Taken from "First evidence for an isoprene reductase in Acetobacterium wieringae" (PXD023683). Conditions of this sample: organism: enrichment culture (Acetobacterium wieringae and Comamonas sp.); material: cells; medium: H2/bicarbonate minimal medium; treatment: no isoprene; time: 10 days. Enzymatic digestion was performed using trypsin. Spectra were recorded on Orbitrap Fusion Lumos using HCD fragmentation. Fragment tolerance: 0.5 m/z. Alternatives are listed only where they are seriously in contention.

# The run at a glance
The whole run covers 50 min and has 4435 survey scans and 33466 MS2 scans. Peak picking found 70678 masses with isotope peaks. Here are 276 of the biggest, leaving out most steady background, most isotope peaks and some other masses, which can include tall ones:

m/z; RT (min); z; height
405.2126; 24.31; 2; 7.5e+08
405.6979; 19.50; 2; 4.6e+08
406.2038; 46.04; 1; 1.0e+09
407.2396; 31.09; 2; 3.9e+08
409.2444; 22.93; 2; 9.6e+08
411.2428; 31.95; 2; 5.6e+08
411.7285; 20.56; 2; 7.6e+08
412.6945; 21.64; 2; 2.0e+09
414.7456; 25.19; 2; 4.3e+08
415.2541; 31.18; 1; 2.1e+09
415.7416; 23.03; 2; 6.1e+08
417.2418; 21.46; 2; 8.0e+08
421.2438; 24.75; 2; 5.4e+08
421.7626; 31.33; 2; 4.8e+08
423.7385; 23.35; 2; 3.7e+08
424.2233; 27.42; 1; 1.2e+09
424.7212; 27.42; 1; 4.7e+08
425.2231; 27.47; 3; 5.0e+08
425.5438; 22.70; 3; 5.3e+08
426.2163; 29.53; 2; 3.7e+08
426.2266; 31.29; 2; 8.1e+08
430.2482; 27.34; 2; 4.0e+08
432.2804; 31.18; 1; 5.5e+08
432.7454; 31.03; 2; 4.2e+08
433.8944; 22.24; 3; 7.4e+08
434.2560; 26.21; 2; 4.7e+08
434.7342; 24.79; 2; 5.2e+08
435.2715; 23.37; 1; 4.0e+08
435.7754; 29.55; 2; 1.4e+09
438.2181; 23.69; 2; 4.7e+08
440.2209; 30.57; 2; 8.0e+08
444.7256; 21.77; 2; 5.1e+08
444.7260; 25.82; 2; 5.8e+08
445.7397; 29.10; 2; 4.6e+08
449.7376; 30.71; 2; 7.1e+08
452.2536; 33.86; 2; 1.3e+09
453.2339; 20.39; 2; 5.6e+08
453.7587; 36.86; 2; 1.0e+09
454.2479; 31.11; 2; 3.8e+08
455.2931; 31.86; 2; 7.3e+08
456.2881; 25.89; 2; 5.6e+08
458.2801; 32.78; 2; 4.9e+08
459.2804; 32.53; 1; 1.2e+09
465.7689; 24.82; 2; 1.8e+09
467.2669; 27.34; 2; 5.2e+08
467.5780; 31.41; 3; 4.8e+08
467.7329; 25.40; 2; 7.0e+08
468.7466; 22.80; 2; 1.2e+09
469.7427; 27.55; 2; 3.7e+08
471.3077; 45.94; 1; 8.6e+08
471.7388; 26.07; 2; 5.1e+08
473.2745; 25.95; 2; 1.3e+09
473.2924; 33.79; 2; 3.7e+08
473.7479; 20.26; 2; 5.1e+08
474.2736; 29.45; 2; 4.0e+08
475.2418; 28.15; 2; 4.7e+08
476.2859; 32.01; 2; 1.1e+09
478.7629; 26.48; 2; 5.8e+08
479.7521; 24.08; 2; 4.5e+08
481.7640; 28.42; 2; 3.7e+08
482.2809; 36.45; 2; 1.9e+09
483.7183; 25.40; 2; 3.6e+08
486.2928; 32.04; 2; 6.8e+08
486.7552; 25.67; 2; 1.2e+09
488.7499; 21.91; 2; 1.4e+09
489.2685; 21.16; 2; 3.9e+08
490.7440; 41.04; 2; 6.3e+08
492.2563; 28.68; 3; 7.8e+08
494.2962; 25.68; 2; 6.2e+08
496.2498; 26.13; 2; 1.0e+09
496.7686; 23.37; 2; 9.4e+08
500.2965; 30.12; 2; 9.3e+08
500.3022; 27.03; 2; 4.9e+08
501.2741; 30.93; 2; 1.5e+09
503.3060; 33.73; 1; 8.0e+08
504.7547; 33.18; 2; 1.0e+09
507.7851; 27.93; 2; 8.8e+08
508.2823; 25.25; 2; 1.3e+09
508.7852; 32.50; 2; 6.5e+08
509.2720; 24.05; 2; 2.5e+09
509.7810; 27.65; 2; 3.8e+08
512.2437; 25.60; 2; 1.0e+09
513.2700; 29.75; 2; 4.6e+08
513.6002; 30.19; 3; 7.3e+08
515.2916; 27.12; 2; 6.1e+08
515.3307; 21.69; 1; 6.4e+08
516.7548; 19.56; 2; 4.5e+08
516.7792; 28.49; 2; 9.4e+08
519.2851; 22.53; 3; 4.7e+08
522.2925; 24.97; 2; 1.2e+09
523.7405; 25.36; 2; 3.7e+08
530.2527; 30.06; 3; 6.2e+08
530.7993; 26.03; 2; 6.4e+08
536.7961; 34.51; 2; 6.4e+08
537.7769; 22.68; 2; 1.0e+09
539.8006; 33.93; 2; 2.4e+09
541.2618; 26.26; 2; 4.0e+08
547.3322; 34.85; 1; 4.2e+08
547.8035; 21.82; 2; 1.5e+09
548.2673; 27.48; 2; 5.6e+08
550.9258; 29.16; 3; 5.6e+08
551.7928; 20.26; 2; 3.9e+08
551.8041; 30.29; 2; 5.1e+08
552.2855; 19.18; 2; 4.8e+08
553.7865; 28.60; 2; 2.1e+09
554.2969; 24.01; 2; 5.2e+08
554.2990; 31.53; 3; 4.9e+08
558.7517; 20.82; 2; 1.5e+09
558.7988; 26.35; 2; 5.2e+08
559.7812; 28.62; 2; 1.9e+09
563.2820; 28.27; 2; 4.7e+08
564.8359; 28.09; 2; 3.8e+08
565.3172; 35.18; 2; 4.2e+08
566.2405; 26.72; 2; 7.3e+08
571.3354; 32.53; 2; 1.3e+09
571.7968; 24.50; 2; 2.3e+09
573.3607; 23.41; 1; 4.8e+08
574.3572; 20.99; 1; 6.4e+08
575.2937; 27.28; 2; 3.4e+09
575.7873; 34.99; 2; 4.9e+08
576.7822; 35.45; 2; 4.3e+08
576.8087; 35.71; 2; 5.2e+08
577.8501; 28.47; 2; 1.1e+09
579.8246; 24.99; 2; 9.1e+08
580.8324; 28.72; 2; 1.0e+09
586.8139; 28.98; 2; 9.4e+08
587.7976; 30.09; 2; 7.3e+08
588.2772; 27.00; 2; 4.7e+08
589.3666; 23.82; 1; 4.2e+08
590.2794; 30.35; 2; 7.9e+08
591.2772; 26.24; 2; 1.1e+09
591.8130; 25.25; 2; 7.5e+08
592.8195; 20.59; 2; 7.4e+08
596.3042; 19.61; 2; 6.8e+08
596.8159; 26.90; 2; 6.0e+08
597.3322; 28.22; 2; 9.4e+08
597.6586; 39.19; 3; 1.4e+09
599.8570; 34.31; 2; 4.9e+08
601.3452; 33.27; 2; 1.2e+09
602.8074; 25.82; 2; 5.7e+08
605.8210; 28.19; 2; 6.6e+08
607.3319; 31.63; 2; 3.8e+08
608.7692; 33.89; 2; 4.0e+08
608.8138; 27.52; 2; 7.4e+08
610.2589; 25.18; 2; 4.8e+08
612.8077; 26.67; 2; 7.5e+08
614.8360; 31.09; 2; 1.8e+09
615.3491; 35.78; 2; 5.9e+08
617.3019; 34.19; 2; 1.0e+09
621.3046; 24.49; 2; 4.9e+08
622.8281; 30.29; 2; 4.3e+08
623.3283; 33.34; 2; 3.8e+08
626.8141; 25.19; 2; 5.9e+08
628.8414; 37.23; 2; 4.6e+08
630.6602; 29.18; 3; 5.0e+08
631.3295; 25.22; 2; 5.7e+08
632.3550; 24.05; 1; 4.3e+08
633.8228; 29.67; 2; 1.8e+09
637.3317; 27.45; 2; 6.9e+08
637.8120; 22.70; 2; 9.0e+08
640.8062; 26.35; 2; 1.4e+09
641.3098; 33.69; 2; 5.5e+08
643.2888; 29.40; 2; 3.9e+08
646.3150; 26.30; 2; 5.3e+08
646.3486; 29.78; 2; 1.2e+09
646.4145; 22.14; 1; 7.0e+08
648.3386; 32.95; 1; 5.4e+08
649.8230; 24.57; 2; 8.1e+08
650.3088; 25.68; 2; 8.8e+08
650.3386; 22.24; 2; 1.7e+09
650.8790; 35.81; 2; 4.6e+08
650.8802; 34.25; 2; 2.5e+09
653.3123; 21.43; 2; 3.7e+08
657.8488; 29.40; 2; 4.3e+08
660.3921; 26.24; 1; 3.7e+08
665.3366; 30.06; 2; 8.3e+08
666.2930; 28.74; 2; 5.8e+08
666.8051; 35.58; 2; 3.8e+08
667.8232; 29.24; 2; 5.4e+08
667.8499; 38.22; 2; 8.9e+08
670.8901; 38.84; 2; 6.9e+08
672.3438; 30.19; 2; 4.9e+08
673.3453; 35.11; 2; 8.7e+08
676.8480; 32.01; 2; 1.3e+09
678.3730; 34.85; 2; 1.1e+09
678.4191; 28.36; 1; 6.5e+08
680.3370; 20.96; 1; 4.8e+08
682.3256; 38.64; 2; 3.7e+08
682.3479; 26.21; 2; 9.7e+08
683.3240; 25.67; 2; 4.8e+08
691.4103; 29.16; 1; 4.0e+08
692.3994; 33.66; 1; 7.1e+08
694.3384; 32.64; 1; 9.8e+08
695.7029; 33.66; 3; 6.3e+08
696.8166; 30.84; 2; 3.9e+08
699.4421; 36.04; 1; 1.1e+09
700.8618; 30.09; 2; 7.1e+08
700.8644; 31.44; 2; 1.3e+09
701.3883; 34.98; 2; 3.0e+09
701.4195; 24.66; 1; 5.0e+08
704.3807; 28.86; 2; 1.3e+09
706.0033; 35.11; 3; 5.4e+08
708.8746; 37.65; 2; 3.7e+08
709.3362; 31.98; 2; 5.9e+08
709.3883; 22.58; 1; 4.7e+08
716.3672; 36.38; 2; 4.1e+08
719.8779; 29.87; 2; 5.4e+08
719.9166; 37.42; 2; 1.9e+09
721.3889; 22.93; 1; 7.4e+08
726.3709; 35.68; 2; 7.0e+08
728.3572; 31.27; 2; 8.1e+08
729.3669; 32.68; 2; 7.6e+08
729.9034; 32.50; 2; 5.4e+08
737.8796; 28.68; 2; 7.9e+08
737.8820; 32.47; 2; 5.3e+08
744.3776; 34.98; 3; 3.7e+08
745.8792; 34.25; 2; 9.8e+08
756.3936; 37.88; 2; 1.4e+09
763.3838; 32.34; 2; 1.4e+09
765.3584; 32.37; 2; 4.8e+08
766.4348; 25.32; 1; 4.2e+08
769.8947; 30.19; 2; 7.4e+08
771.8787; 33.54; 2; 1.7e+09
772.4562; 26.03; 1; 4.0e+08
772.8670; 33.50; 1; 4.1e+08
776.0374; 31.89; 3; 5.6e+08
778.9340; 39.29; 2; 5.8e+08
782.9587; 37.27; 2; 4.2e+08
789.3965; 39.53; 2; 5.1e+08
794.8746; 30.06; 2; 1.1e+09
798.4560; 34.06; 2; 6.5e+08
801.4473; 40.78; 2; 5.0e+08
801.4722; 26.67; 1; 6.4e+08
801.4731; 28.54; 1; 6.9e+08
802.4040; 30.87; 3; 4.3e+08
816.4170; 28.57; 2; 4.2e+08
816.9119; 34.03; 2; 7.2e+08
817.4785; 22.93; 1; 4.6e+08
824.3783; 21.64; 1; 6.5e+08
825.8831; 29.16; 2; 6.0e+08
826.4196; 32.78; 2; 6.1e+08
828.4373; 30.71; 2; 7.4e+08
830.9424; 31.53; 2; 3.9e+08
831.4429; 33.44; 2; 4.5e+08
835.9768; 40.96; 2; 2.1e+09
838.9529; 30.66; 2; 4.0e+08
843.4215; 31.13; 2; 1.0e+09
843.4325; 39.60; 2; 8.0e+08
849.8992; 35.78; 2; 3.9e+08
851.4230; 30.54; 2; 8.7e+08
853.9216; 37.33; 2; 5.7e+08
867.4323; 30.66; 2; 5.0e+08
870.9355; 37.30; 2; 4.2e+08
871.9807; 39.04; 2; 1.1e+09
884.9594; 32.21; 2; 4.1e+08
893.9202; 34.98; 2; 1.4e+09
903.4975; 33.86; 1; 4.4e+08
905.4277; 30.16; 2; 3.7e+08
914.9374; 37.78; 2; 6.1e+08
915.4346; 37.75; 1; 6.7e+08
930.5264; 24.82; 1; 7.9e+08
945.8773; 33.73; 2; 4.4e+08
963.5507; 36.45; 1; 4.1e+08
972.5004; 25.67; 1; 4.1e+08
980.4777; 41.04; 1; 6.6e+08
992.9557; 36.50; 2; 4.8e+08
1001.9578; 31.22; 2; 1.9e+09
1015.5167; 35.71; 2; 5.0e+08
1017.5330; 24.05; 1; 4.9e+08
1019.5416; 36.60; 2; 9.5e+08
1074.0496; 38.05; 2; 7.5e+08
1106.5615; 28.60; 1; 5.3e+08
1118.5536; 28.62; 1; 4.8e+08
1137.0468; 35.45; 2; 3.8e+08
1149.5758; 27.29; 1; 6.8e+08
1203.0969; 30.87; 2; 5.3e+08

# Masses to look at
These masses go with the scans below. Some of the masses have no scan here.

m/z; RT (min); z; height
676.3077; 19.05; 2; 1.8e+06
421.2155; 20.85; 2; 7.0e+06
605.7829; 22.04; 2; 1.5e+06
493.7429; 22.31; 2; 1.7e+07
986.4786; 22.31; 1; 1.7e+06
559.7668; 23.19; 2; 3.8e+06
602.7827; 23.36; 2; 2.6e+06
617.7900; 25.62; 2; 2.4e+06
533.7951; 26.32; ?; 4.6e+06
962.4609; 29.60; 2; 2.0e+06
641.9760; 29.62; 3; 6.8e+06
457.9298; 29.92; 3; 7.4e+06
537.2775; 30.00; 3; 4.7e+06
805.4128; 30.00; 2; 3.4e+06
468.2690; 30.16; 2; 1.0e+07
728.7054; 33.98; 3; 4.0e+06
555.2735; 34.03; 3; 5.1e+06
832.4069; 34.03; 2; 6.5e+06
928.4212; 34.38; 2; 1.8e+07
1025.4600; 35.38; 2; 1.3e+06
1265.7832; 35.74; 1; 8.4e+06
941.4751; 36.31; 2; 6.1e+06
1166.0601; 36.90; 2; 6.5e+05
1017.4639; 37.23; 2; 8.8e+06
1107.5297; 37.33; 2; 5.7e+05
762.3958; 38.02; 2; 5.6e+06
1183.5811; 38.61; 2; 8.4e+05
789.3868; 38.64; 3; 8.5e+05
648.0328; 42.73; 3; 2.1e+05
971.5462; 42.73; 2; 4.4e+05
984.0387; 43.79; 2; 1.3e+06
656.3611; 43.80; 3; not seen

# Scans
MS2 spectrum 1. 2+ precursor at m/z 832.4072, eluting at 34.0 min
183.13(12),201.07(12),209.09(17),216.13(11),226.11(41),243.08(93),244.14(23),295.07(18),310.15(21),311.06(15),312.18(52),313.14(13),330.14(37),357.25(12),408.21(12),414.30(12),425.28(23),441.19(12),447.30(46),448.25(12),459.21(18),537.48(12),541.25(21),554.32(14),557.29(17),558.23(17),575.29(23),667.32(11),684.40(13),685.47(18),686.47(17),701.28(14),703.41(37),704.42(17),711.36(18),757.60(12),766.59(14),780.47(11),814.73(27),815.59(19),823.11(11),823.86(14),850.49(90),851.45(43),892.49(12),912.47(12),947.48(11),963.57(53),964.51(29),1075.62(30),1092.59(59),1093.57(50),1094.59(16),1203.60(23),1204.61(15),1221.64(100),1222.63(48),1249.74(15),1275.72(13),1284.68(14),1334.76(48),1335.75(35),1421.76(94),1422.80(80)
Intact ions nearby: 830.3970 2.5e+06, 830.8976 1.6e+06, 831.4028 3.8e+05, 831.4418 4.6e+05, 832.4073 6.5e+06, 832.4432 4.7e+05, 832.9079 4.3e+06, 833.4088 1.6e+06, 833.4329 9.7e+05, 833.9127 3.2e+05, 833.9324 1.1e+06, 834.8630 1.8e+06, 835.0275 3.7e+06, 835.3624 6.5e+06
Matched peaks: {"226.11": "b2-NH3", "243.08": "b2", "310.15": "y2", "312.18": "b3-H2O", "330.14": "b3", "425.28": "b4-H2O", "447.30": "y3", "448.25": "y3 M+1", "554.32": "b5-H2O", "557.29": "y4-H2O", "558.23": "y4-NH3", "575.29": "y4", "684.40": "b6-NH3", "685.47": "y5-H2O", "701.28": "b6", "703.41": "y5", "704.42": "y5 M+1", "711.36": "y11^2", "766.59": "y12-H2O^2", "850.49": "y6", "851.45": "y6 M+1", "963.57": "y7", "964.51": "y7 M+1", "1075.62": "y8-NH3", "1092.59": "y8", "1093.57": "y8 M+1", "1203.60": "y9-H2O", "1221.64": "y9", "1222.63": "y9 M+1", "1334.76": "y10", "1335.75": "y10 M+1", "1421.76": "y11", "1422.80": "y11 M+1"}
Match: NQSLEEIFQQHYK - confident, 99%

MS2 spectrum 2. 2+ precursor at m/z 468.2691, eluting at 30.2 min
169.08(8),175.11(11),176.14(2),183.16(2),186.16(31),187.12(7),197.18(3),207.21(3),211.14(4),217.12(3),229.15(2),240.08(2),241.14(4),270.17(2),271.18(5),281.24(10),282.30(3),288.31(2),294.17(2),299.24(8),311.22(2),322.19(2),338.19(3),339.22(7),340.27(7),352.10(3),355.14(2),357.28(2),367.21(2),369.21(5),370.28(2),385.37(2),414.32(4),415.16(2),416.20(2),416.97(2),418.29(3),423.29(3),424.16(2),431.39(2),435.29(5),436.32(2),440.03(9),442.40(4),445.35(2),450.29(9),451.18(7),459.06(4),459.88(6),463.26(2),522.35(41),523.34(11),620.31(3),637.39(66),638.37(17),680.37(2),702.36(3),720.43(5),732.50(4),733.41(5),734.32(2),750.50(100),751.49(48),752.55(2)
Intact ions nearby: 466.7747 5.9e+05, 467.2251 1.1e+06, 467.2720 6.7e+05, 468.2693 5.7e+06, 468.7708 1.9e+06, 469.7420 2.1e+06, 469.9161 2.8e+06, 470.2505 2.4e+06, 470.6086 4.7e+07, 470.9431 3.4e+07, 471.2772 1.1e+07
Matched peaks: {"169.08": "b2-NH3", "175.11": "y1", "186.16": "b2", "281.24": "b3-H2O", "288.31": "y2", "299.24": "b3", "414.32": "b4", "418.29": "y3-NH3", "435.29": "y3", "440.03": "y7^2", "522.35": "y4", "523.34": "y4 M+1", "637.39": "y5", "638.37": "y5 M+1", "732.50": "y6-H2O", "750.50": "y6", "751.49": "y6 M+1"}
Match: GKLDSFLR - confident, 99%

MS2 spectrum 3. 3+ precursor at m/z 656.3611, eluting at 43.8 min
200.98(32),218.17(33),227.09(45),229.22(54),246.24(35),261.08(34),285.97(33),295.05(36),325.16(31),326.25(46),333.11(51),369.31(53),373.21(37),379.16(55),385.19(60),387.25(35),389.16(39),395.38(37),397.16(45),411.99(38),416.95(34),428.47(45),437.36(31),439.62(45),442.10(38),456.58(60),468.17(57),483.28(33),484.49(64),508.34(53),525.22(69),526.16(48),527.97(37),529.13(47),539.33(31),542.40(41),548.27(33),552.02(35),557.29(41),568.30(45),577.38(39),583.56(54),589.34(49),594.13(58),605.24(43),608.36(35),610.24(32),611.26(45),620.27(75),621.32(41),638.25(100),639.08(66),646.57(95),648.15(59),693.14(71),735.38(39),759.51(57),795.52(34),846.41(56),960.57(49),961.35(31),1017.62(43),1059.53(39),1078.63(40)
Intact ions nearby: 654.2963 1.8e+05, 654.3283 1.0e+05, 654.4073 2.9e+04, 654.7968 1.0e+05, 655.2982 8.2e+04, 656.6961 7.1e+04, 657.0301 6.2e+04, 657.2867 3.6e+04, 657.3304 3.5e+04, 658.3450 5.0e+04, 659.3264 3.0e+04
Matched peaks: {"218.17": "y2", "333.11": "y3", "484.49": "b5", "583.56": "b6", "605.24": "b12^2", "646.57": "y6", "693.14": "y13^2", "759.51": "y7", "846.41": "y8", "960.57": "y9", "1059.53": "y10"}
Match: VDVLGVPEVVNSLAELDAK - confident, 99%

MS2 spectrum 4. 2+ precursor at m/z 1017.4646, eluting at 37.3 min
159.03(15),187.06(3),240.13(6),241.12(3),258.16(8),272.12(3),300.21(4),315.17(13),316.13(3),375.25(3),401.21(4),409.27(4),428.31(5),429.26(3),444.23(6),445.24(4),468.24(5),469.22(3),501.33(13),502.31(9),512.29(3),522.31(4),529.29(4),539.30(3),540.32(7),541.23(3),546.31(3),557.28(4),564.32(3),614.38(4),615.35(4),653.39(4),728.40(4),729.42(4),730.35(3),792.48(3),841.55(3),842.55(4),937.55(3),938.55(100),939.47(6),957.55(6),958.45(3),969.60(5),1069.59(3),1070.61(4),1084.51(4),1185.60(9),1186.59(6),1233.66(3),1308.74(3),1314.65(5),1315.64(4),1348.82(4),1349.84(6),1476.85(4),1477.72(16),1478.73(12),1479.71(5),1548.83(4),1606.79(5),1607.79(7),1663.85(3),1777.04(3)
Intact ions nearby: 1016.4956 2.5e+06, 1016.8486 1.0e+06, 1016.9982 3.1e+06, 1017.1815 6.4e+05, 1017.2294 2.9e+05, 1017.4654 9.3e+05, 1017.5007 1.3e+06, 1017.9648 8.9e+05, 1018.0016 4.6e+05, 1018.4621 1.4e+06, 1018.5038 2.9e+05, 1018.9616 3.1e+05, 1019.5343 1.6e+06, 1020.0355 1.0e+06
Matched peaks: {"159.03": "imm. W", "315.17": "b3", "409.27": "y3", "428.31": "b4", "522.31": "y4-H2O", "529.29": "a5", "539.30": "b5-H2O", "540.32": "y4", "541.23": "y4 M+1", "557.28": "b5", "653.39": "y5", "969.60": "y8", "1084.51": "y9", "1185.60": "y10", "1186.59": "y10 M+1", "1314.65": "y11", "1315.64": "y11 M+1", "1477.72": "y12", "1478.73": "y12 M+1", "1606.79": "y13", "1607.79": "b14-H2O"}
Match: GAWLEYETDSNDIMYVK - confident, 99%

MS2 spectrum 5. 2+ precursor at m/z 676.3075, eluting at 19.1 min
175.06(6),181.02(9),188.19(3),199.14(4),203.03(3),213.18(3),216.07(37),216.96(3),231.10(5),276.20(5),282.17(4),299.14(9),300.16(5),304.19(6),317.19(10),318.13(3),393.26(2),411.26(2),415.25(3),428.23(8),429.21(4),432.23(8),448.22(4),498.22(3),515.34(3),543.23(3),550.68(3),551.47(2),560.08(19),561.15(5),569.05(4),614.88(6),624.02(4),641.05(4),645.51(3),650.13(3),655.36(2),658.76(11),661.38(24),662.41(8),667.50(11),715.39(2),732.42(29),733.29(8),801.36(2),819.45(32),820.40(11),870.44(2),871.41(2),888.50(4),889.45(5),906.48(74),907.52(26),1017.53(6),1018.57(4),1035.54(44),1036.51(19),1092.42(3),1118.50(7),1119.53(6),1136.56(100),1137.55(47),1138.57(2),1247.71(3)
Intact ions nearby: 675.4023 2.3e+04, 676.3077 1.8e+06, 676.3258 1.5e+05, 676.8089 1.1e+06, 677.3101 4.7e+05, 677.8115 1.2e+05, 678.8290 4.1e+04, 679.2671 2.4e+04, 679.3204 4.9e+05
Matched peaks: {"175.06": "y1", "188.19": "a2", "199.14": "b2-NH3", "216.07": "b2", "299.14": "b3-H2O", "304.19": "y2", "317.19": "b3", "415.25": "y3-NH3", "428.23": "b4-H2O", "432.23": "y3", "515.34": "b5-H2O", "543.23": "y4-NH3", "661.38": "y5", "662.41": "y5 M+1", "667.50": "precursor-H2O^2", "715.39": "y6-NH3", "732.42": "y6", "733.29": "y6 M+1", "801.36": "y7-H2O", "819.45": "y7", "820.40": "y7 M+1", "888.50": "y8-H2O", "889.45": "y8-NH3", "906.48": "y8", "907.52": "y8 M+1", "1017.53": "y9-H2O", "1035.54": "y9", "1036.51": "y9 M+1", "1118.50": "y10-H2O", "1136.56": "y10", "1137.55": "y10 M+1"}
Match: SQTESSATQQER - confident, 99%

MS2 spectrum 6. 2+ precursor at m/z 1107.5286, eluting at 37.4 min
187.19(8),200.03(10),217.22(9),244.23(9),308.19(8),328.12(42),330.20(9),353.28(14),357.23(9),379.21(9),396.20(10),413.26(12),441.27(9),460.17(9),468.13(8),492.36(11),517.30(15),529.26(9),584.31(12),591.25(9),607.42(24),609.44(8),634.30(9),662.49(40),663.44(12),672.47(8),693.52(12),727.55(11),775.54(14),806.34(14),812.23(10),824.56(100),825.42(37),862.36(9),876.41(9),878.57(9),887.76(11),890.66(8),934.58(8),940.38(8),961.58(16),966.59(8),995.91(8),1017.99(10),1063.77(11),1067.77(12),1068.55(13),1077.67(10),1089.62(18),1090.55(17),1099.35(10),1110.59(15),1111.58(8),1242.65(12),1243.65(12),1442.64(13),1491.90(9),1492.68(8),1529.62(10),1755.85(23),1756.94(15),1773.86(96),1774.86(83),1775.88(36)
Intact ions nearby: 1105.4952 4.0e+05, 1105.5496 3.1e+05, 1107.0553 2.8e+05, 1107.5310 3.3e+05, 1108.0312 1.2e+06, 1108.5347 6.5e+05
Matched peaks: {"200.03": "b3", "328.12": "b4", "413.26": "a5", "441.27": "b5", "662.49": "y6", "663.44": "y6 M+1", "878.57": "y16-H2O^2", "887.76": "y16^2", "890.66": "y8-H2O", "1068.55": "b11-H2O", "1110.59": "y10-H2O", "1242.65": "y11", "1243.65": "y11 M+1", "1442.64": "y13", "1529.62": "y14", "1755.85": "y16-H2O", "1756.94": "y16-H2O M+1", "1773.86": "y16", "1774.86": "y16 M+1"}
Match: AGAQIPFSSINYGMDTSIEGR - probable, 90%

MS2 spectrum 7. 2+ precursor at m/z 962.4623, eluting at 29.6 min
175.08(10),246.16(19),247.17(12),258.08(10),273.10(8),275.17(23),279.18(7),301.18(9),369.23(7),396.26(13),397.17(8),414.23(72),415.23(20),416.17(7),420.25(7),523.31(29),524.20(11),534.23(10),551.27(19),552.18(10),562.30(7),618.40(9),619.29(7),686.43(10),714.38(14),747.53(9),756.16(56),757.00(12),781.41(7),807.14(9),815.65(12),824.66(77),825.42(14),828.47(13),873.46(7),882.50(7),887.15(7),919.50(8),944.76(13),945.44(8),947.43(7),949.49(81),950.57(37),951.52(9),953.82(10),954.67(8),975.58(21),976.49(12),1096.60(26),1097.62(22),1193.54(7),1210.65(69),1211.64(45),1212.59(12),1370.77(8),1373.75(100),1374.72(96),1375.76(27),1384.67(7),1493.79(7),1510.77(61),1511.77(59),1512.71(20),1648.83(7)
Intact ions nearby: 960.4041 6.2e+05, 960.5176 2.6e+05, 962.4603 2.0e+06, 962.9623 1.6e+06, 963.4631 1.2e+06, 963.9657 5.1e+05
Matched peaks: {"175.08": "y1", "246.16": "y2", "396.26": "b3-H2O", "414.23": "b3", "523.31": "a4", "551.27": "b4", "618.40": "y6", "686.43": "a5", "714.38": "b5", "756.16": "y13^2", "781.41": "y7", "815.65": "y14-H2O^2", "824.66": "y14^2", "828.47": "b6", "947.43": "a7", "949.49": "y9", "950.57": "y9 M+1", "953.82": "precursor-H2O^2", "975.58": "b7", "976.49": "b7 M+1", "1096.60": "y10", "1097.62": "y10 M+1", "1193.54": "y11-NH3", "1210.65": "y11", "1211.64": "y11 M+1", "1373.75": "y12", "1374.72": "y12 M+1", "1493.79": "y13-NH3", "1510.77": "y13", "1511.77": "y13 M+1"}
Match: YIHHYNFPAYSVGEAR - confident, 99%

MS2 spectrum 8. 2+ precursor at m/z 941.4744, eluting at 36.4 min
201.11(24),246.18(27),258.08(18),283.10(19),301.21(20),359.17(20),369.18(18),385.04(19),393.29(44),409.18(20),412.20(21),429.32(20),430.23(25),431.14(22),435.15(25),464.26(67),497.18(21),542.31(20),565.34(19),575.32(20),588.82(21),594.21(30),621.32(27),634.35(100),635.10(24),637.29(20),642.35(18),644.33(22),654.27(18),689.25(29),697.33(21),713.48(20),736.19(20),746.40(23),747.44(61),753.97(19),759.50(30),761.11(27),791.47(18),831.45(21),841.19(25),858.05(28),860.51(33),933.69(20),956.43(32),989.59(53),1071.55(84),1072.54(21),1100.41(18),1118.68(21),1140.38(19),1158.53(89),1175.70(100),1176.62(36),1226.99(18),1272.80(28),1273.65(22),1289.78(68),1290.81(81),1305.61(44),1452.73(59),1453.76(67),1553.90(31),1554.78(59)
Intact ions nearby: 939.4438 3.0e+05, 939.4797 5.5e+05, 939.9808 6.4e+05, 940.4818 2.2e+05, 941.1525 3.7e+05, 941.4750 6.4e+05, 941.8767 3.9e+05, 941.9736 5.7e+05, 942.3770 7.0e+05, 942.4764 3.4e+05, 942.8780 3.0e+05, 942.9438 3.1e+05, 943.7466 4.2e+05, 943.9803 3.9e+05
Matched peaks: {"301.21": "a4", "412.20": "b5-H2O", "430.23": "b5", "464.26": "y4", "565.34": "a6", "575.32": "b6-H2O", "634.35": "y6", "689.25": "b7-H2O", "746.40": "b8-H2O", "747.44": "y7", "860.51": "y8", "989.59": "y9", "1118.68": "y10", "1175.70": "y11", "1176.62": "y11 M+1", "1289.78": "y12", "1305.61": "b13", "1452.73": "y13", "1453.76": "y13 M+1", "1553.90": "y14"}
Match: AGSITYNGEELLGLDTTK - confident, 99%

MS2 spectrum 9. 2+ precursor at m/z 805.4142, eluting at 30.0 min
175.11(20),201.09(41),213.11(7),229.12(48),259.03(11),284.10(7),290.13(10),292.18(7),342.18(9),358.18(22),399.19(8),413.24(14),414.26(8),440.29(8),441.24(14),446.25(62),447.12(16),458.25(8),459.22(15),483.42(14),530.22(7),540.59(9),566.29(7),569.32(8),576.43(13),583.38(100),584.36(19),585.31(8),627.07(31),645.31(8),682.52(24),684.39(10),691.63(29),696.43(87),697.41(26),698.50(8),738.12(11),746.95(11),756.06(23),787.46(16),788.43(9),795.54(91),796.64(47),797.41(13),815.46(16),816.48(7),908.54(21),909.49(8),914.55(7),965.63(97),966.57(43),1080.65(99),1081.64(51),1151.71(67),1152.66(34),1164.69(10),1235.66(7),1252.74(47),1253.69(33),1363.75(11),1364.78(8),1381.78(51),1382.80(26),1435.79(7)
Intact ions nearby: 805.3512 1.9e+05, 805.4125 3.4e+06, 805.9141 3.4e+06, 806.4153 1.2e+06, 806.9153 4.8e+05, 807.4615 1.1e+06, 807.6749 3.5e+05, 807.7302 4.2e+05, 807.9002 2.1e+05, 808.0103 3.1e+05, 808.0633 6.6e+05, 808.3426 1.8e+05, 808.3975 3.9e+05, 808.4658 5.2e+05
Matched peaks: {"175.11": "y1", "201.09": "a2", "229.12": "b2", "290.13": "y2", "358.18": "b3", "441.24": "b4-H2O", "446.25": "y4", "447.12": "y4 M+1", "459.22": "b4", "483.42": "y9^2", "530.22": "b5", "566.29": "y5-NH3", "576.43": "y11^2", "583.38": "y5", "584.36": "y5 M+1", "627.07": "y12^2", "645.31": "b6", "682.52": "y13-H2O^2", "684.39": "b7-H2O", "691.63": "y13^2", "696.43": "y6", "697.41": "y6 M+1", "746.95": "y14-H2O^2", "756.06": "y14^2", "787.46": "a8", "795.54": "y7", "815.46": "b8", "816.48": "b8 M+1", "908.54": "y8", "909.49": "y8 M+1", "914.55": "b9", "965.63": "y9", "966.57": "y9 M+1", "1080.65": "y10", "1081.64": "y10 M+1", "1151.71": "y11", "1152.66": "y11 M+1", "1164.69": "b11", "1235.66": "y12-NH3", "1252.74": "y12", "1253.69": "y12 M+1", "1363.75": "y13-H2O", "1381.78": "y13", "1382.80": "y13 M+1", "1435.79": "b14"}
Match: VEETADGLVIHGVDR - confident, 99%

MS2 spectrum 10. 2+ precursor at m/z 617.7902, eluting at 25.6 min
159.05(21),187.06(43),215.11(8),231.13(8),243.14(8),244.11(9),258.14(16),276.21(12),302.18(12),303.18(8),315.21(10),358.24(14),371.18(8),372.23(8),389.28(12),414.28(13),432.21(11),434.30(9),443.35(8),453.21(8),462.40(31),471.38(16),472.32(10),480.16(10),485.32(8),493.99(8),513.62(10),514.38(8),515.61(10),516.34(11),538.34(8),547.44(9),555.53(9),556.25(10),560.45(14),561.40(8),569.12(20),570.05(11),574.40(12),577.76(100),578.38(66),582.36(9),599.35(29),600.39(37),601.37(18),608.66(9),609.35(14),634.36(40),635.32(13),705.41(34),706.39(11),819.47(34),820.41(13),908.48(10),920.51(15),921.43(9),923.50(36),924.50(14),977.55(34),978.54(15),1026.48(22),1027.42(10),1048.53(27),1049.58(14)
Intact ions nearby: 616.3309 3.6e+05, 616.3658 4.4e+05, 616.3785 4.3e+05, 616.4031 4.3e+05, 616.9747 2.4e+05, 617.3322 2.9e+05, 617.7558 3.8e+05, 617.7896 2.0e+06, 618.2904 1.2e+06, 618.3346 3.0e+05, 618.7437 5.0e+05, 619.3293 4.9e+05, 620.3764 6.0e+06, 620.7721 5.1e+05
Matched peaks: {"159.05": "a2", "187.06": "b2", "258.14": "b3", "276.21": "y2", "315.21": "b4", "389.28": "y3", "634.36": "y6", "635.32": "y6 M+1", "705.41": "y7", "706.39": "y7 M+1", "819.47": "y8", "820.41": "y8 M+1", "920.51": "y9", "921.43": "y9 M+1", "977.55": "y10", "978.54": "y10 M+1", "1048.53": "y11", "1049.58": "y11 M+1"}
Match: GEAGTNAGGMLEK - confident, 99%

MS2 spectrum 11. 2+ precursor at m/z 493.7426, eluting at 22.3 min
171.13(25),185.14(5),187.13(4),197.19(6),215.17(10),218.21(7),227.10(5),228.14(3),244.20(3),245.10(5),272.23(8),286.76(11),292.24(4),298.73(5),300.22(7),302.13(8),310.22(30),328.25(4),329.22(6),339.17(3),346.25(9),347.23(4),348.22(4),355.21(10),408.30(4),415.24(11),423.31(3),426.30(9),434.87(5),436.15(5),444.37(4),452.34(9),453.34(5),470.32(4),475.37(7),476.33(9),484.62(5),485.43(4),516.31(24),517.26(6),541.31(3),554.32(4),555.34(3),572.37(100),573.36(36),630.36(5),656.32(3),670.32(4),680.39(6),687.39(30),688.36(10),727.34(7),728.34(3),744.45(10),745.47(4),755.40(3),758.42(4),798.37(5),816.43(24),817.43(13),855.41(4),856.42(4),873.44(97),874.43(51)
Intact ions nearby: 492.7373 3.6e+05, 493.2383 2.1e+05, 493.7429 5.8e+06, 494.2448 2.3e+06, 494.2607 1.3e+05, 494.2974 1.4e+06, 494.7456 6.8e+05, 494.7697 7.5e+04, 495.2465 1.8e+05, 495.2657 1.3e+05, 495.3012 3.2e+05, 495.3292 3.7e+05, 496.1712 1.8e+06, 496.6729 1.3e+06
Matched peaks: {"171.13": "b2", "218.21": "y2", "272.23": "a3", "286.76": "y5^2", "300.22": "b3", "328.25": "y3-H2O", "329.22": "y3-NH3", "346.25": "y3", "415.24": "b4", "475.37": "y4", "554.32": "y5-H2O", "572.37": "y5", "573.36": "y5 M+1", "670.32": "y6-NH3", "687.39": "y6", "688.36": "y6 M+1", "798.37": "y7-H2O", "816.43": "y7", "817.43": "y7 M+1", "855.41": "y8-H2O", "873.44": "y8", "874.43": "y8 M+1"}
Match: LGEDPEQAK - confident, 99%

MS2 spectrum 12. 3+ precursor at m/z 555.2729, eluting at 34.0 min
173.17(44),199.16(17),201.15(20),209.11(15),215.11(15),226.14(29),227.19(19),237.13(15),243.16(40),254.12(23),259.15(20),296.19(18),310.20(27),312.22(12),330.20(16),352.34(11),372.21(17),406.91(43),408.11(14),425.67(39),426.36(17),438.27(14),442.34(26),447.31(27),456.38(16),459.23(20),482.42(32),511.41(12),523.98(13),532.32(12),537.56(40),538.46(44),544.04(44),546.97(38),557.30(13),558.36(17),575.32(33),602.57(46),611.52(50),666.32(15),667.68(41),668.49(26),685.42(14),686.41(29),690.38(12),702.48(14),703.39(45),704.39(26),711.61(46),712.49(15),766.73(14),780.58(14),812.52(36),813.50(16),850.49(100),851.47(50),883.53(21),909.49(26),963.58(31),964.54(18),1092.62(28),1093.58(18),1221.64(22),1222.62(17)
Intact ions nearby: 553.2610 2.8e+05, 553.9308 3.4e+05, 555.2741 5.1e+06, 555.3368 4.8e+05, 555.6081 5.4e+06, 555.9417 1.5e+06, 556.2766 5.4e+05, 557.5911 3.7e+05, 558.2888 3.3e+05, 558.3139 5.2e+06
Same neutral mass as scan 1, in a different charge state and at about the same time. Recurring here: scan 1's y3, y4, y5, y6, y7, y8, y9 and y11^2.
Matched peaks: {"215.11": "a2", "226.14": "b2-NH3", "243.16": "b2", "310.20": "y2", "312.22": "b3-H2O", "330.20": "b3", "352.34": "y5^2", "425.67": "y6^2", "447.31": "y3", "482.42": "y7^2", "546.97": "y8^2", "557.30": "y4-H2O", "558.36": "y4-NH3", "575.32": "y4", "611.52": "y9^2", "667.68": "y10^2", "685.42": "y5-H2O", "686.41": "y5-NH3", "702.48": "y11-H2O^2", "703.39": "y5", "704.39": "y5 M+1", "711.61": "y11^2", "850.49": "y6", "851.47": "y6 M+1", "963.58": "y7", "964.54": "y7 M+1", "1092.62": "y8", "1093.58": "y8 M+1", "1221.64": "y9", "1222.62": "y9 M+1"}
Match: NQSLEEIFQQHYK - confident, 99%

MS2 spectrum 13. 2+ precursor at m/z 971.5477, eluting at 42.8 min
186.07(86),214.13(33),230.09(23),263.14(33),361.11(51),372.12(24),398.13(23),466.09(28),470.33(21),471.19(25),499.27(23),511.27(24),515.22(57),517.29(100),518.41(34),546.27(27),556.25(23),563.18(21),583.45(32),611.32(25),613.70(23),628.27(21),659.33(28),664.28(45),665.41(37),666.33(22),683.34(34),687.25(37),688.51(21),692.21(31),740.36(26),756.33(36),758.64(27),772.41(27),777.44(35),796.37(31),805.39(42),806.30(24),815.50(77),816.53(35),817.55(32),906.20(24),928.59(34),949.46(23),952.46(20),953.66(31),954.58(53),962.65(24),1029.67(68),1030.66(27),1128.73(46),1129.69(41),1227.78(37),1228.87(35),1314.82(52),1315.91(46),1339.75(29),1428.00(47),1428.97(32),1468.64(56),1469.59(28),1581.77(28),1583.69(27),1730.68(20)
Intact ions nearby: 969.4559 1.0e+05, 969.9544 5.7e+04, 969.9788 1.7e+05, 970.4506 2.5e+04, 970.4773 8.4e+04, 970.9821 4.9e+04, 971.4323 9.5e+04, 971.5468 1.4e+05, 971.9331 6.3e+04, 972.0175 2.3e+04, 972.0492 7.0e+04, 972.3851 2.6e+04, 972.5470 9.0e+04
Matched peaks: {"398.13": "b4-H2O", "515.22": "b5", "546.27": "y5", "611.32": "b6-NH3", "628.27": "b6", "659.33": "y6", "758.64": "y7", "796.37": "b8-H2O", "815.50": "y8", "816.53": "y8 M+1", "928.59": "y9", "962.65": "precursor-H2O^2", "1029.67": "y10", "1030.66": "y10 M+1", "1128.73": "y11", "1129.69": "y11 M+1", "1227.78": "y12", "1228.87": "y12 M+1", "1314.82": "y13", "1315.91": "y13 M+1", "1428.00": "y14", "1428.97": "y14 M+1"}
Match: GETQVLSVVTLGVLGDVQK - confident, 99%

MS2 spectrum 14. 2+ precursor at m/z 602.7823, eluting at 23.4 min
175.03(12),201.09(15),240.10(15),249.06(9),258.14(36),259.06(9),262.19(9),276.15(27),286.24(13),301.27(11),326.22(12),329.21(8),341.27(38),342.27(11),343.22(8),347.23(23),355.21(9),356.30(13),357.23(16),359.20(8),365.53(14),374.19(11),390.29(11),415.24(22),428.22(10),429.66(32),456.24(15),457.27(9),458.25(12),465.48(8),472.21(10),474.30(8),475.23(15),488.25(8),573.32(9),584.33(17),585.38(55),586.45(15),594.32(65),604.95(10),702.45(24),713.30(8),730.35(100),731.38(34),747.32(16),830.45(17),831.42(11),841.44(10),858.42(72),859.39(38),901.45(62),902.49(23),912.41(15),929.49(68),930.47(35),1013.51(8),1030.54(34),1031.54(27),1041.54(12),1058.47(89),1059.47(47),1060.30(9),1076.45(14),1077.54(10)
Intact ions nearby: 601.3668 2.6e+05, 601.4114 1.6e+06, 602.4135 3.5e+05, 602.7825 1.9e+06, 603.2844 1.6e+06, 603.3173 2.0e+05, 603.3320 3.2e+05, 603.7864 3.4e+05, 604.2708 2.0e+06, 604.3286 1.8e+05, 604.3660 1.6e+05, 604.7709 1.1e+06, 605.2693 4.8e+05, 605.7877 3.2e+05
Matched peaks: {"258.14": "a2", "276.15": "y2", "286.24": "b2", "329.21": "y3-H2O", "347.23": "y3", "415.24": "b3", "429.66": "b6^2", "458.25": "y4-NH3", "475.23": "y4", "573.32": "a4", "584.33": "b4-NH3", "713.30": "b5-NH3", "730.35": "b5", "731.38": "b5 M+1", "830.45": "a6", "841.44": "b6-NH3", "858.42": "b6", "859.39": "b6 M+1", "912.41": "b7-NH3", "929.49": "b7", "930.47": "b7 M+1", "1041.54": "b8-NH3", "1058.47": "b8", "1059.47": "b8 M+1"}
Match: REEWEQAEK - probable, 95%

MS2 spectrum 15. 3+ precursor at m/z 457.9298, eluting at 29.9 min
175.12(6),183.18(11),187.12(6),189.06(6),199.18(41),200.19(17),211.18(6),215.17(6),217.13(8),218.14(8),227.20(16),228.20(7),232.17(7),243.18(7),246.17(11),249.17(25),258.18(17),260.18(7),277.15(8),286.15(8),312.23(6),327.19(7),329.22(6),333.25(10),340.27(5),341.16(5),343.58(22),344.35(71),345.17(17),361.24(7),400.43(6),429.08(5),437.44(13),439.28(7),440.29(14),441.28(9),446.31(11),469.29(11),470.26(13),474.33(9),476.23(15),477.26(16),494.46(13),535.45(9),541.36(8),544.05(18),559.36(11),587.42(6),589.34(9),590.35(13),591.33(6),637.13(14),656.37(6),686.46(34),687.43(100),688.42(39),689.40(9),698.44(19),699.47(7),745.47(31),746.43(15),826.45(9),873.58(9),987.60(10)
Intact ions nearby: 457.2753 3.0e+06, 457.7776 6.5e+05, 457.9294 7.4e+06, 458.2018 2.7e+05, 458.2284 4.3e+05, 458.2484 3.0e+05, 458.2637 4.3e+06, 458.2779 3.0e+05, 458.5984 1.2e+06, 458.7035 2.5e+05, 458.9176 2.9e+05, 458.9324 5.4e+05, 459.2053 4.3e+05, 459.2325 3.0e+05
Matched peaks: {"175.12": "y1", "215.17": "y2-NH3", "232.17": "y2", "258.18": "a2", "286.15": "b2", "333.25": "y3", "344.35": "y6^2", "437.44": "y8^2", "446.31": "y4", "494.46": "y9^2", "541.36": "y5-H2O", "544.05": "y10^2", "559.36": "y5", "590.35": "b11-H2O^2", "637.13": "y11^2", "745.47": "y7", "746.43": "y7 M+1", "873.58": "y8", "987.60": "y9"}
Match: VWVNKGEILTGR - confident, 99%

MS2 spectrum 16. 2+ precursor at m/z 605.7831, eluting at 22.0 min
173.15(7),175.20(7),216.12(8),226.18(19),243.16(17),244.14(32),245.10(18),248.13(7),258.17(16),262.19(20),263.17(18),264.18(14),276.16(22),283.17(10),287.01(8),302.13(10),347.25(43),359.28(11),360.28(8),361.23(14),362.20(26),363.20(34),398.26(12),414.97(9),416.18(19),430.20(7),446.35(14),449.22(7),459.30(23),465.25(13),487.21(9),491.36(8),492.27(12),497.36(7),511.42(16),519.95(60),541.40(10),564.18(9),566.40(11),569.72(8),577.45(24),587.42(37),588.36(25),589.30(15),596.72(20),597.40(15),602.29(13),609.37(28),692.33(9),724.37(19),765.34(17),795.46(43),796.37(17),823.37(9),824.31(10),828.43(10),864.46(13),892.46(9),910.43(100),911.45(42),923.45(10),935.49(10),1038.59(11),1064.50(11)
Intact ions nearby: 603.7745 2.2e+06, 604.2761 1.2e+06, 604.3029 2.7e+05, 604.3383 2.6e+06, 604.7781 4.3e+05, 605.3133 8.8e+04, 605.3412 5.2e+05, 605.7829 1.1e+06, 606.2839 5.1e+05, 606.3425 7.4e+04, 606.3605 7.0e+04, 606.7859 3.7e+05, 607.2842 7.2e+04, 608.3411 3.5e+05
Matched peaks: {"173.15": "b2", "244.14": "b5^2", "258.17": "y2-H2O", "276.16": "y2", "283.17": "b3-H2O", "347.25": "y3", "398.26": "b4-H2O or y7^2", "416.18": "b4", "446.35": "y4", "487.21": "b5", "519.95": "y9^2", "577.45": "y10^2", "596.72": "precursor-H2O^2", "602.29": "b6", "609.37": "y5", "724.37": "y6", "765.34": "b7", "795.46": "y7", "796.37": "y7 M+1", "864.46": "b8", "892.46": "y8-H2O", "910.43": "y8", "911.45": "y8 M+1", "935.49": "b9", "1038.59": "y9", "1064.50": "b10"}
Match: GDKDADYVAEK - confident, 99%

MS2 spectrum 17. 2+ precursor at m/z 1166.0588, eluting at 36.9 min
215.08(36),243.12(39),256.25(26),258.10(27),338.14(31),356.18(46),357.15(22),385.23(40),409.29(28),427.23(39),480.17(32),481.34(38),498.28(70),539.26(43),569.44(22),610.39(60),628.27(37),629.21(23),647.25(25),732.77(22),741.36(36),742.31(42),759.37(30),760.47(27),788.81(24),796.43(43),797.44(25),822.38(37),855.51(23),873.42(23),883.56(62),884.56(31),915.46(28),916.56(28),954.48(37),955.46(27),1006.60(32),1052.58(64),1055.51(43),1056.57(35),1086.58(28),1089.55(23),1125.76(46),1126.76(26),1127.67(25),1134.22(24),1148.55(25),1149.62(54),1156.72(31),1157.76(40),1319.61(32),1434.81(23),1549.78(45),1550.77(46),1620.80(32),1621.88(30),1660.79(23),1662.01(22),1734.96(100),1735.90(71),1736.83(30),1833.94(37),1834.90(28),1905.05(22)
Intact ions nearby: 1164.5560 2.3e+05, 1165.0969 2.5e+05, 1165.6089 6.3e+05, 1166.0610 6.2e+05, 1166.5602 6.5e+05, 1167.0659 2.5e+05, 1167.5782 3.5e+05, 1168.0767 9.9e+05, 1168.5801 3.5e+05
Matched peaks: {"215.08": "a2", "243.12": "b2", "258.10": "y2-NH3", "338.14": "b3-H2O", "356.18": "b3", "409.29": "b4-H2O", "427.23": "b4", "498.28": "b5", "539.26": "y4", "569.44": "a6", "610.39": "y5", "796.43": "y6", "797.44": "y6 M+1", "883.56": "y7", "884.56": "y7 M+1", "954.48": "y8", "955.46": "y8 M+1", "1055.51": "y9", "1056.57": "y9 M+1", "1319.61": "y11", "1434.81": "y12", "1549.78": "y13", "1550.77": "y13 M+1", "1620.80": "y14", "1621.88": "y14 M+1", "1734.96": "y15", "1735.90": "y15 M+1", "1833.94": "y16", "1834.90": "y16 M+1", "1905.05": "y17"}
Match: ELLAAVNADDYTTASWATYQK - confident, 99%

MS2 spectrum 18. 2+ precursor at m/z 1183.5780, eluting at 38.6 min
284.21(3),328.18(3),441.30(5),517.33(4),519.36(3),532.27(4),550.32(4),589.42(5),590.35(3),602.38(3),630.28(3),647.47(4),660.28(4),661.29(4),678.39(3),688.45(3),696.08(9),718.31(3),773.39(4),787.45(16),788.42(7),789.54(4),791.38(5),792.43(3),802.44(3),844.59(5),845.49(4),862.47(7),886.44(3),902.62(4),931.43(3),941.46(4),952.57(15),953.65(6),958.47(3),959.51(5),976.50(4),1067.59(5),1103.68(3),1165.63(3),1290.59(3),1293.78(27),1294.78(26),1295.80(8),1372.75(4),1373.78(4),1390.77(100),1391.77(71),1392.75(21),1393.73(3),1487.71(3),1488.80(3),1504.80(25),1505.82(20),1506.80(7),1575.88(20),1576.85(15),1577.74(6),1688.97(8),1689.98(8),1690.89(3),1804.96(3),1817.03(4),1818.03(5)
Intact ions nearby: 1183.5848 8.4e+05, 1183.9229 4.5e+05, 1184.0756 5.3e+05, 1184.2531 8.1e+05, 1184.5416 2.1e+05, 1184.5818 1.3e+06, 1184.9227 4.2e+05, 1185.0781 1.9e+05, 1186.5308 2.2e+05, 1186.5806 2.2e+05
Matched peaks: {"532.27": "b6-H2O", "550.32": "b6", "589.42": "y5", "647.47": "y11^2", "660.28": "b7-H2O", "678.39": "b7", "688.45": "y6", "696.08": "y12^2", "773.39": "b8-H2O", "789.54": "y7", "791.38": "b8", "792.43": "b8 M+1", "844.59": "b9-H2O", "862.47": "b9", "952.57": "y8", "953.65": "y8 M+1", "958.47": "b10-H2O", "959.51": "b10-NH3", "976.50": "b10", "1067.59": "y9", "1293.78": "y11", "1294.78": "y11 M+1", "1372.75": "y12-H2O", "1390.77": "y12", "1391.77": "y12 M+1", "1487.71": "y13-NH3", "1488.80": "y13-NH3 M+1", "1504.80": "y13", "1505.82": "y13 M+1", "1575.88": "y14", "1576.85": "y14 M+1", "1577.74": "b15", "1688.97": "y15", "1689.98": "y15 M+1", "1817.03": "y16"}
Match: GSQGGYQLANPPEDYTVGMILR - confident, 99%

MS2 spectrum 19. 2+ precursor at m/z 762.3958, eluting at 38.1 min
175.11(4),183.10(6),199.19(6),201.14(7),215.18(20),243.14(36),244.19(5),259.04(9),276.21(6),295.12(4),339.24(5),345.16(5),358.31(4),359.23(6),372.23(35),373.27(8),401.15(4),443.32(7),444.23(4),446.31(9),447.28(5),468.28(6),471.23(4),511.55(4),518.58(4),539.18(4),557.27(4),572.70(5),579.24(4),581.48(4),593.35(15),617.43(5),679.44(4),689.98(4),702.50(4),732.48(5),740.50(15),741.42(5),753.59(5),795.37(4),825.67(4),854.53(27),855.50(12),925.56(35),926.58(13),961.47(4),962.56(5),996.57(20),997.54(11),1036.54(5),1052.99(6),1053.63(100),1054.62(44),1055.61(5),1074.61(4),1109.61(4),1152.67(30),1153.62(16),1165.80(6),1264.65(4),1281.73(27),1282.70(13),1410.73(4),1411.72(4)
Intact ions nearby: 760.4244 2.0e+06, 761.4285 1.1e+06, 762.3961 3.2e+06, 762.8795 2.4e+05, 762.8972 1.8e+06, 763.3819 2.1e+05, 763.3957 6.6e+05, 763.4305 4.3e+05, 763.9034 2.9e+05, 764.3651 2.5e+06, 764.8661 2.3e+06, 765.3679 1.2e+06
Matched peaks: {"175.11": "y1", "215.18": "a2", "243.14": "b2", "276.21": "y2", "372.23": "b3", "373.27": "b3 M+1", "443.32": "a4", "446.31": "y4", "471.23": "b4", "581.48": "b6-H2O", "593.35": "y5", "740.50": "y6", "741.42": "y6 M+1", "753.59": "precursor-H2O^2", "854.53": "y7", "855.50": "y7 M+1", "925.56": "y8", "926.58": "y8 M+1", "996.57": "y9", "997.54": "y9 M+1", "1036.54": "y10-NH3", "1053.63": "y10", "1054.62": "y10 M+1", "1152.67": "y11", "1153.62": "y11 M+1", "1264.65": "y12-NH3", "1281.73": "y12", "1282.70": "y12 M+1", "1410.73": "y13", "1411.72": "y13 M+1"}
Match: IEEVGAANFFGITR - confident, 99%

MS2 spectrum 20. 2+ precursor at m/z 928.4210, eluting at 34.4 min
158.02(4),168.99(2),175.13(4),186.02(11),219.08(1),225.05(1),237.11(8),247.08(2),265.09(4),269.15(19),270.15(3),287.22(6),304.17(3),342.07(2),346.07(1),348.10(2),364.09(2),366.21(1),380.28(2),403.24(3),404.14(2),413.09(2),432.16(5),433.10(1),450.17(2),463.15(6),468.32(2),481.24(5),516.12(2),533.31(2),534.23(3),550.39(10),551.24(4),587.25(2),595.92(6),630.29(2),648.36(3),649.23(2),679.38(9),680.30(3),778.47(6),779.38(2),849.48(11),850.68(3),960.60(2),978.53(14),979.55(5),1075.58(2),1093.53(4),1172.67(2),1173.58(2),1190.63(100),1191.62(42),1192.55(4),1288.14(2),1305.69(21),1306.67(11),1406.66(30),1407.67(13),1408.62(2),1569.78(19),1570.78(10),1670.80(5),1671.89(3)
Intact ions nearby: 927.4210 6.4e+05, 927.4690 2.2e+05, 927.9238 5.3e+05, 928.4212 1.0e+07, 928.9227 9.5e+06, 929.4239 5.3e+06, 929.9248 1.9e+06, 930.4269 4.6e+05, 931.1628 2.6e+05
Matched peaks: {"175.13": "y1", "186.02": "b2", "269.15": "b3-H2O", "304.17": "y2", "403.24": "y3", "432.16": "b4-H2O", "433.10": "b4-H2O M+1", "534.23": "b5-NH3", "550.39": "y4", "595.92": "y10^2", "648.36": "b6-H2O", "679.38": "y5", "680.30": "y5 M+1", "778.47": "y6", "779.38": "y6 M+1", "849.48": "y7", "960.60": "y8-H2O", "978.53": "y8", "979.55": "y8 M+1", "1075.58": "y9-H2O", "1093.53": "y9", "1172.67": "y10-H2O", "1190.63": "y10", "1191.62": "y10 M+1", "1305.69": "y11", "1406.66": "y12", "1407.67": "y12 M+1", "1569.78": "y13", "1570.78": "y13 M+1", "1670.80": "y14", "1671.89": "y14 M+1"}
Match: NATYTDPDEAVEFVER - confident, 99%

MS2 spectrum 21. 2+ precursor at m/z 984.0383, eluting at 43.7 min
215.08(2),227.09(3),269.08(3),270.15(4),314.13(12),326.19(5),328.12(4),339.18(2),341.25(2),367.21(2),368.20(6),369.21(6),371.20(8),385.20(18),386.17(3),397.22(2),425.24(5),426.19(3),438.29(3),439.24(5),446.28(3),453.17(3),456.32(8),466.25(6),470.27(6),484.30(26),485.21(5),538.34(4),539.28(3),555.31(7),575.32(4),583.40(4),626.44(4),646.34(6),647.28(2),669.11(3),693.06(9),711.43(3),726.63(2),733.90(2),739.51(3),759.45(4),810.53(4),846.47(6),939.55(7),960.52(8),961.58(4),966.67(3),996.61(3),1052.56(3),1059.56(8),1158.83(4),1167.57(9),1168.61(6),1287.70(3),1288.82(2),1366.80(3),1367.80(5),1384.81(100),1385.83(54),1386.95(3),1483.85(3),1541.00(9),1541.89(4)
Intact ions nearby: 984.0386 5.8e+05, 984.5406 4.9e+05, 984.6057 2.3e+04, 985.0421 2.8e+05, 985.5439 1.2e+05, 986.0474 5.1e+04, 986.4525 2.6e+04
The same neutral mass as scan 3, in a different charge state and at about the same time. Shared peaks include scan 3's b5, b6, y6, y7, y8, y9, y10 and y13^2.
Matched peaks: {"215.08": "b2", "314.13": "b3", "446.28": "y4", "456.32": "a5", "466.25": "b5-H2O", "484.30": "b5", "485.21": "b5 M+1", "555.31": "a6", "575.32": "y5", "583.40": "b6", "646.34": "y6", "647.28": "y6 M+1", "693.06": "y13^2", "759.45": "y7", "846.47": "y8", "960.52": "y9", "961.58": "y9 M+1", "1059.56": "y10", "1287.70": "y12", "1288.82": "y12 M+1", "1366.80": "y13-H2O", "1367.80": "y13-NH3", "1384.81": "y13", "1385.83": "y13 M+1", "1483.85": "y14", "1541.00": "y15", "1541.89": "y15 M+1"}
Match: VDVLGVPEVVNSLAELDAK - confident, 99%

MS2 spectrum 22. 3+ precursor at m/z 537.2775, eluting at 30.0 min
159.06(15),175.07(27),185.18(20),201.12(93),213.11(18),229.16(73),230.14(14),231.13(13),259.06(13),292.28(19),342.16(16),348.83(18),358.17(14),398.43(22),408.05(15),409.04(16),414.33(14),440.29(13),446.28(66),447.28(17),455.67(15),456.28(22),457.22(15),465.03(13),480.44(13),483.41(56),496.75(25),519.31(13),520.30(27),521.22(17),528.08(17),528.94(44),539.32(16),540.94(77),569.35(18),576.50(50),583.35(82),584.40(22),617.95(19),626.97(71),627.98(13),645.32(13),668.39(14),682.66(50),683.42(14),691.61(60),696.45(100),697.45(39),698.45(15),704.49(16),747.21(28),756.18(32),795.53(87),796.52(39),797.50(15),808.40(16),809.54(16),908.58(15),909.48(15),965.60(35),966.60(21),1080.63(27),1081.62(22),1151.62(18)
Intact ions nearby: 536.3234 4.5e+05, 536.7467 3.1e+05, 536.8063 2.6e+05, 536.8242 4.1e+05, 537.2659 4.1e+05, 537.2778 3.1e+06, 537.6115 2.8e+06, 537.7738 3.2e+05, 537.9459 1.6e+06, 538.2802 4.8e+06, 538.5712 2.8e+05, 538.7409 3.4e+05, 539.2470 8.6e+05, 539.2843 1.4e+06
The same neutral mass as scan 9, in a different charge state and at about the same time. Recurring here: that scan's y9, y9^2, y10, y11, y11^2, y12^2, y13^2 and y14^2.
Matched peaks: {"175.07": "y1", "201.12": "a2", "229.16": "b2", "292.28": "y5^2", "348.83": "y6^2", "358.17": "b3", "398.43": "y7^2", "446.28": "y4", "447.28": "y4 M+1", "483.41": "y9^2", "540.94": "y10^2", "576.50": "y11^2", "583.35": "y5", "584.40": "y5 M+1", "626.97": "y12^2", "645.32": "b6", "691.61": "y13^2", "696.45": "y6", "697.45": "y6 M+1", "756.18": "y14^2", "795.53": "y7", "796.52": "y7 M+1", "908.58": "y8", "965.60": "y9", "966.60": "y9 M+1", "1080.63": "y10", "1081.62": "y10 M+1", "1151.62": "y11"}
Match: VEETADGLVIHGVDR - confident, 99%

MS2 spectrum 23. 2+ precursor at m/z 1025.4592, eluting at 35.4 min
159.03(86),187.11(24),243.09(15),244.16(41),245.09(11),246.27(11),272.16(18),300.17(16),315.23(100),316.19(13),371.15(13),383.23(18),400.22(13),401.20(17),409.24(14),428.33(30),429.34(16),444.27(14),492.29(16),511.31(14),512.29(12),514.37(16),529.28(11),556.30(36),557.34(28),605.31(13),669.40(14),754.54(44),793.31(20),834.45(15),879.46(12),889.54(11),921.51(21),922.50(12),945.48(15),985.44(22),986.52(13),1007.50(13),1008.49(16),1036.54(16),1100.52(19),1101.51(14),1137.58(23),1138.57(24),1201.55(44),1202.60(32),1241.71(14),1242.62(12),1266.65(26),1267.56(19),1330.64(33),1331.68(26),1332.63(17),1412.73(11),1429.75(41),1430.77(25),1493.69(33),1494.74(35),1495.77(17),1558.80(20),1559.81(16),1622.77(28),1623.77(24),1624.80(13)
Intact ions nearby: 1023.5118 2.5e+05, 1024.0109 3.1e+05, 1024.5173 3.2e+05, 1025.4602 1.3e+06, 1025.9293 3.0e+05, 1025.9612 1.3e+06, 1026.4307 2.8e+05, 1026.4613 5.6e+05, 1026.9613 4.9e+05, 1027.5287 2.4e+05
Relative to scan 4, this peptide measures about 15.99 Da heavier. The peaks in common include scan 4's b3, b4, b5 and y3. Moved by the same mass: that scan's y4 to 556.30, y5 to 669.40, y8 to 985.44, y9 to 1100.52, y10 to 1201.55.
Matched peaks: {"159.03": "imm. W", "246.27": "y2", "315.23": "b3", "400.22": "a4", "409.24": "y3", "428.33": "b4", "529.28": "a5", "556.30": "y4", "557.34": "b5", "669.40": "y5", "985.44": "y8", "986.52": "y8 M+1", "1100.52": "y9", "1101.51": "y9 M+1", "1201.55": "y10", "1202.60": "y10 M+1", "1266.65": "b11", "1267.56": "b11 M+1", "1330.64": "y11", "1331.68": "y11 M+1", "1493.69": "y12", "1494.74": "b13", "1495.77": "b13 M+1", "1622.77": "y13"}
Match: GAWLEYETDSNDIM[Oxidation]YVK - confident, 99%

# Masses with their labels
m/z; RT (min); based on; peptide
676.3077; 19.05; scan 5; SQTESSATQQER
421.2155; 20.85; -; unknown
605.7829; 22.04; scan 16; GDKDADYVAEK
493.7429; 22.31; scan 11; LGEDPEQAK
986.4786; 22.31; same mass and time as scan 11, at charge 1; LGEDPEQAK
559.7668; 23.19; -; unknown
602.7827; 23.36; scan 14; REEWEQAEK
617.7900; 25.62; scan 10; GEAGTNAGGMLEK
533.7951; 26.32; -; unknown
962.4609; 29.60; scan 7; YIHHYNFPAYSVGEAR
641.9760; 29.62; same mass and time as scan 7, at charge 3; YIHHYNFPAYSVGEAR
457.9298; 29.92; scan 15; VWVNKGEILTGR
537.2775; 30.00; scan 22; VEETADGLVIHGVDR
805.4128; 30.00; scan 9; VEETADGLVIHGVDR
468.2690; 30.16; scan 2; GKLDSFLR
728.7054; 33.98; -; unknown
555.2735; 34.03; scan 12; NQSLEEIFQQHYK
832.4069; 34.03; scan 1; NQSLEEIFQQHYK
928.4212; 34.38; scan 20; NATYTDPDEAVEFVER
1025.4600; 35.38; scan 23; GAWLEYETDSNDIM[Oxidation]YVK
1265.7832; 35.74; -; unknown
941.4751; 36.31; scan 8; AGSITYNGEELLGLDTTK
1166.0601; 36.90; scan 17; ELLAAVNADDYTTASWATYQK
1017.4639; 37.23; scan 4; GAWLEYETDSNDIMYVK
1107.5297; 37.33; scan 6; AGAQIPFSSINYGMDTSIEGR
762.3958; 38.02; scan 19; IEEVGAANFFGITR
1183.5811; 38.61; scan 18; GSQGGYQLANPPEDYTVGMILR
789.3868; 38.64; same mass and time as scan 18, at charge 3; GSQGGYQLANPPEDYTVGMILR
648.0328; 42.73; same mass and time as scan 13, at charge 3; GETQVLSVVTLGVLGDVQK
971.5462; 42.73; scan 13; GETQVLSVVTLGVLGDVQK
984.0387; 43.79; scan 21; VDVLGVPEVVNSLAELDAK
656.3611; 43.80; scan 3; VDVLGVPEVVNSLAELDAK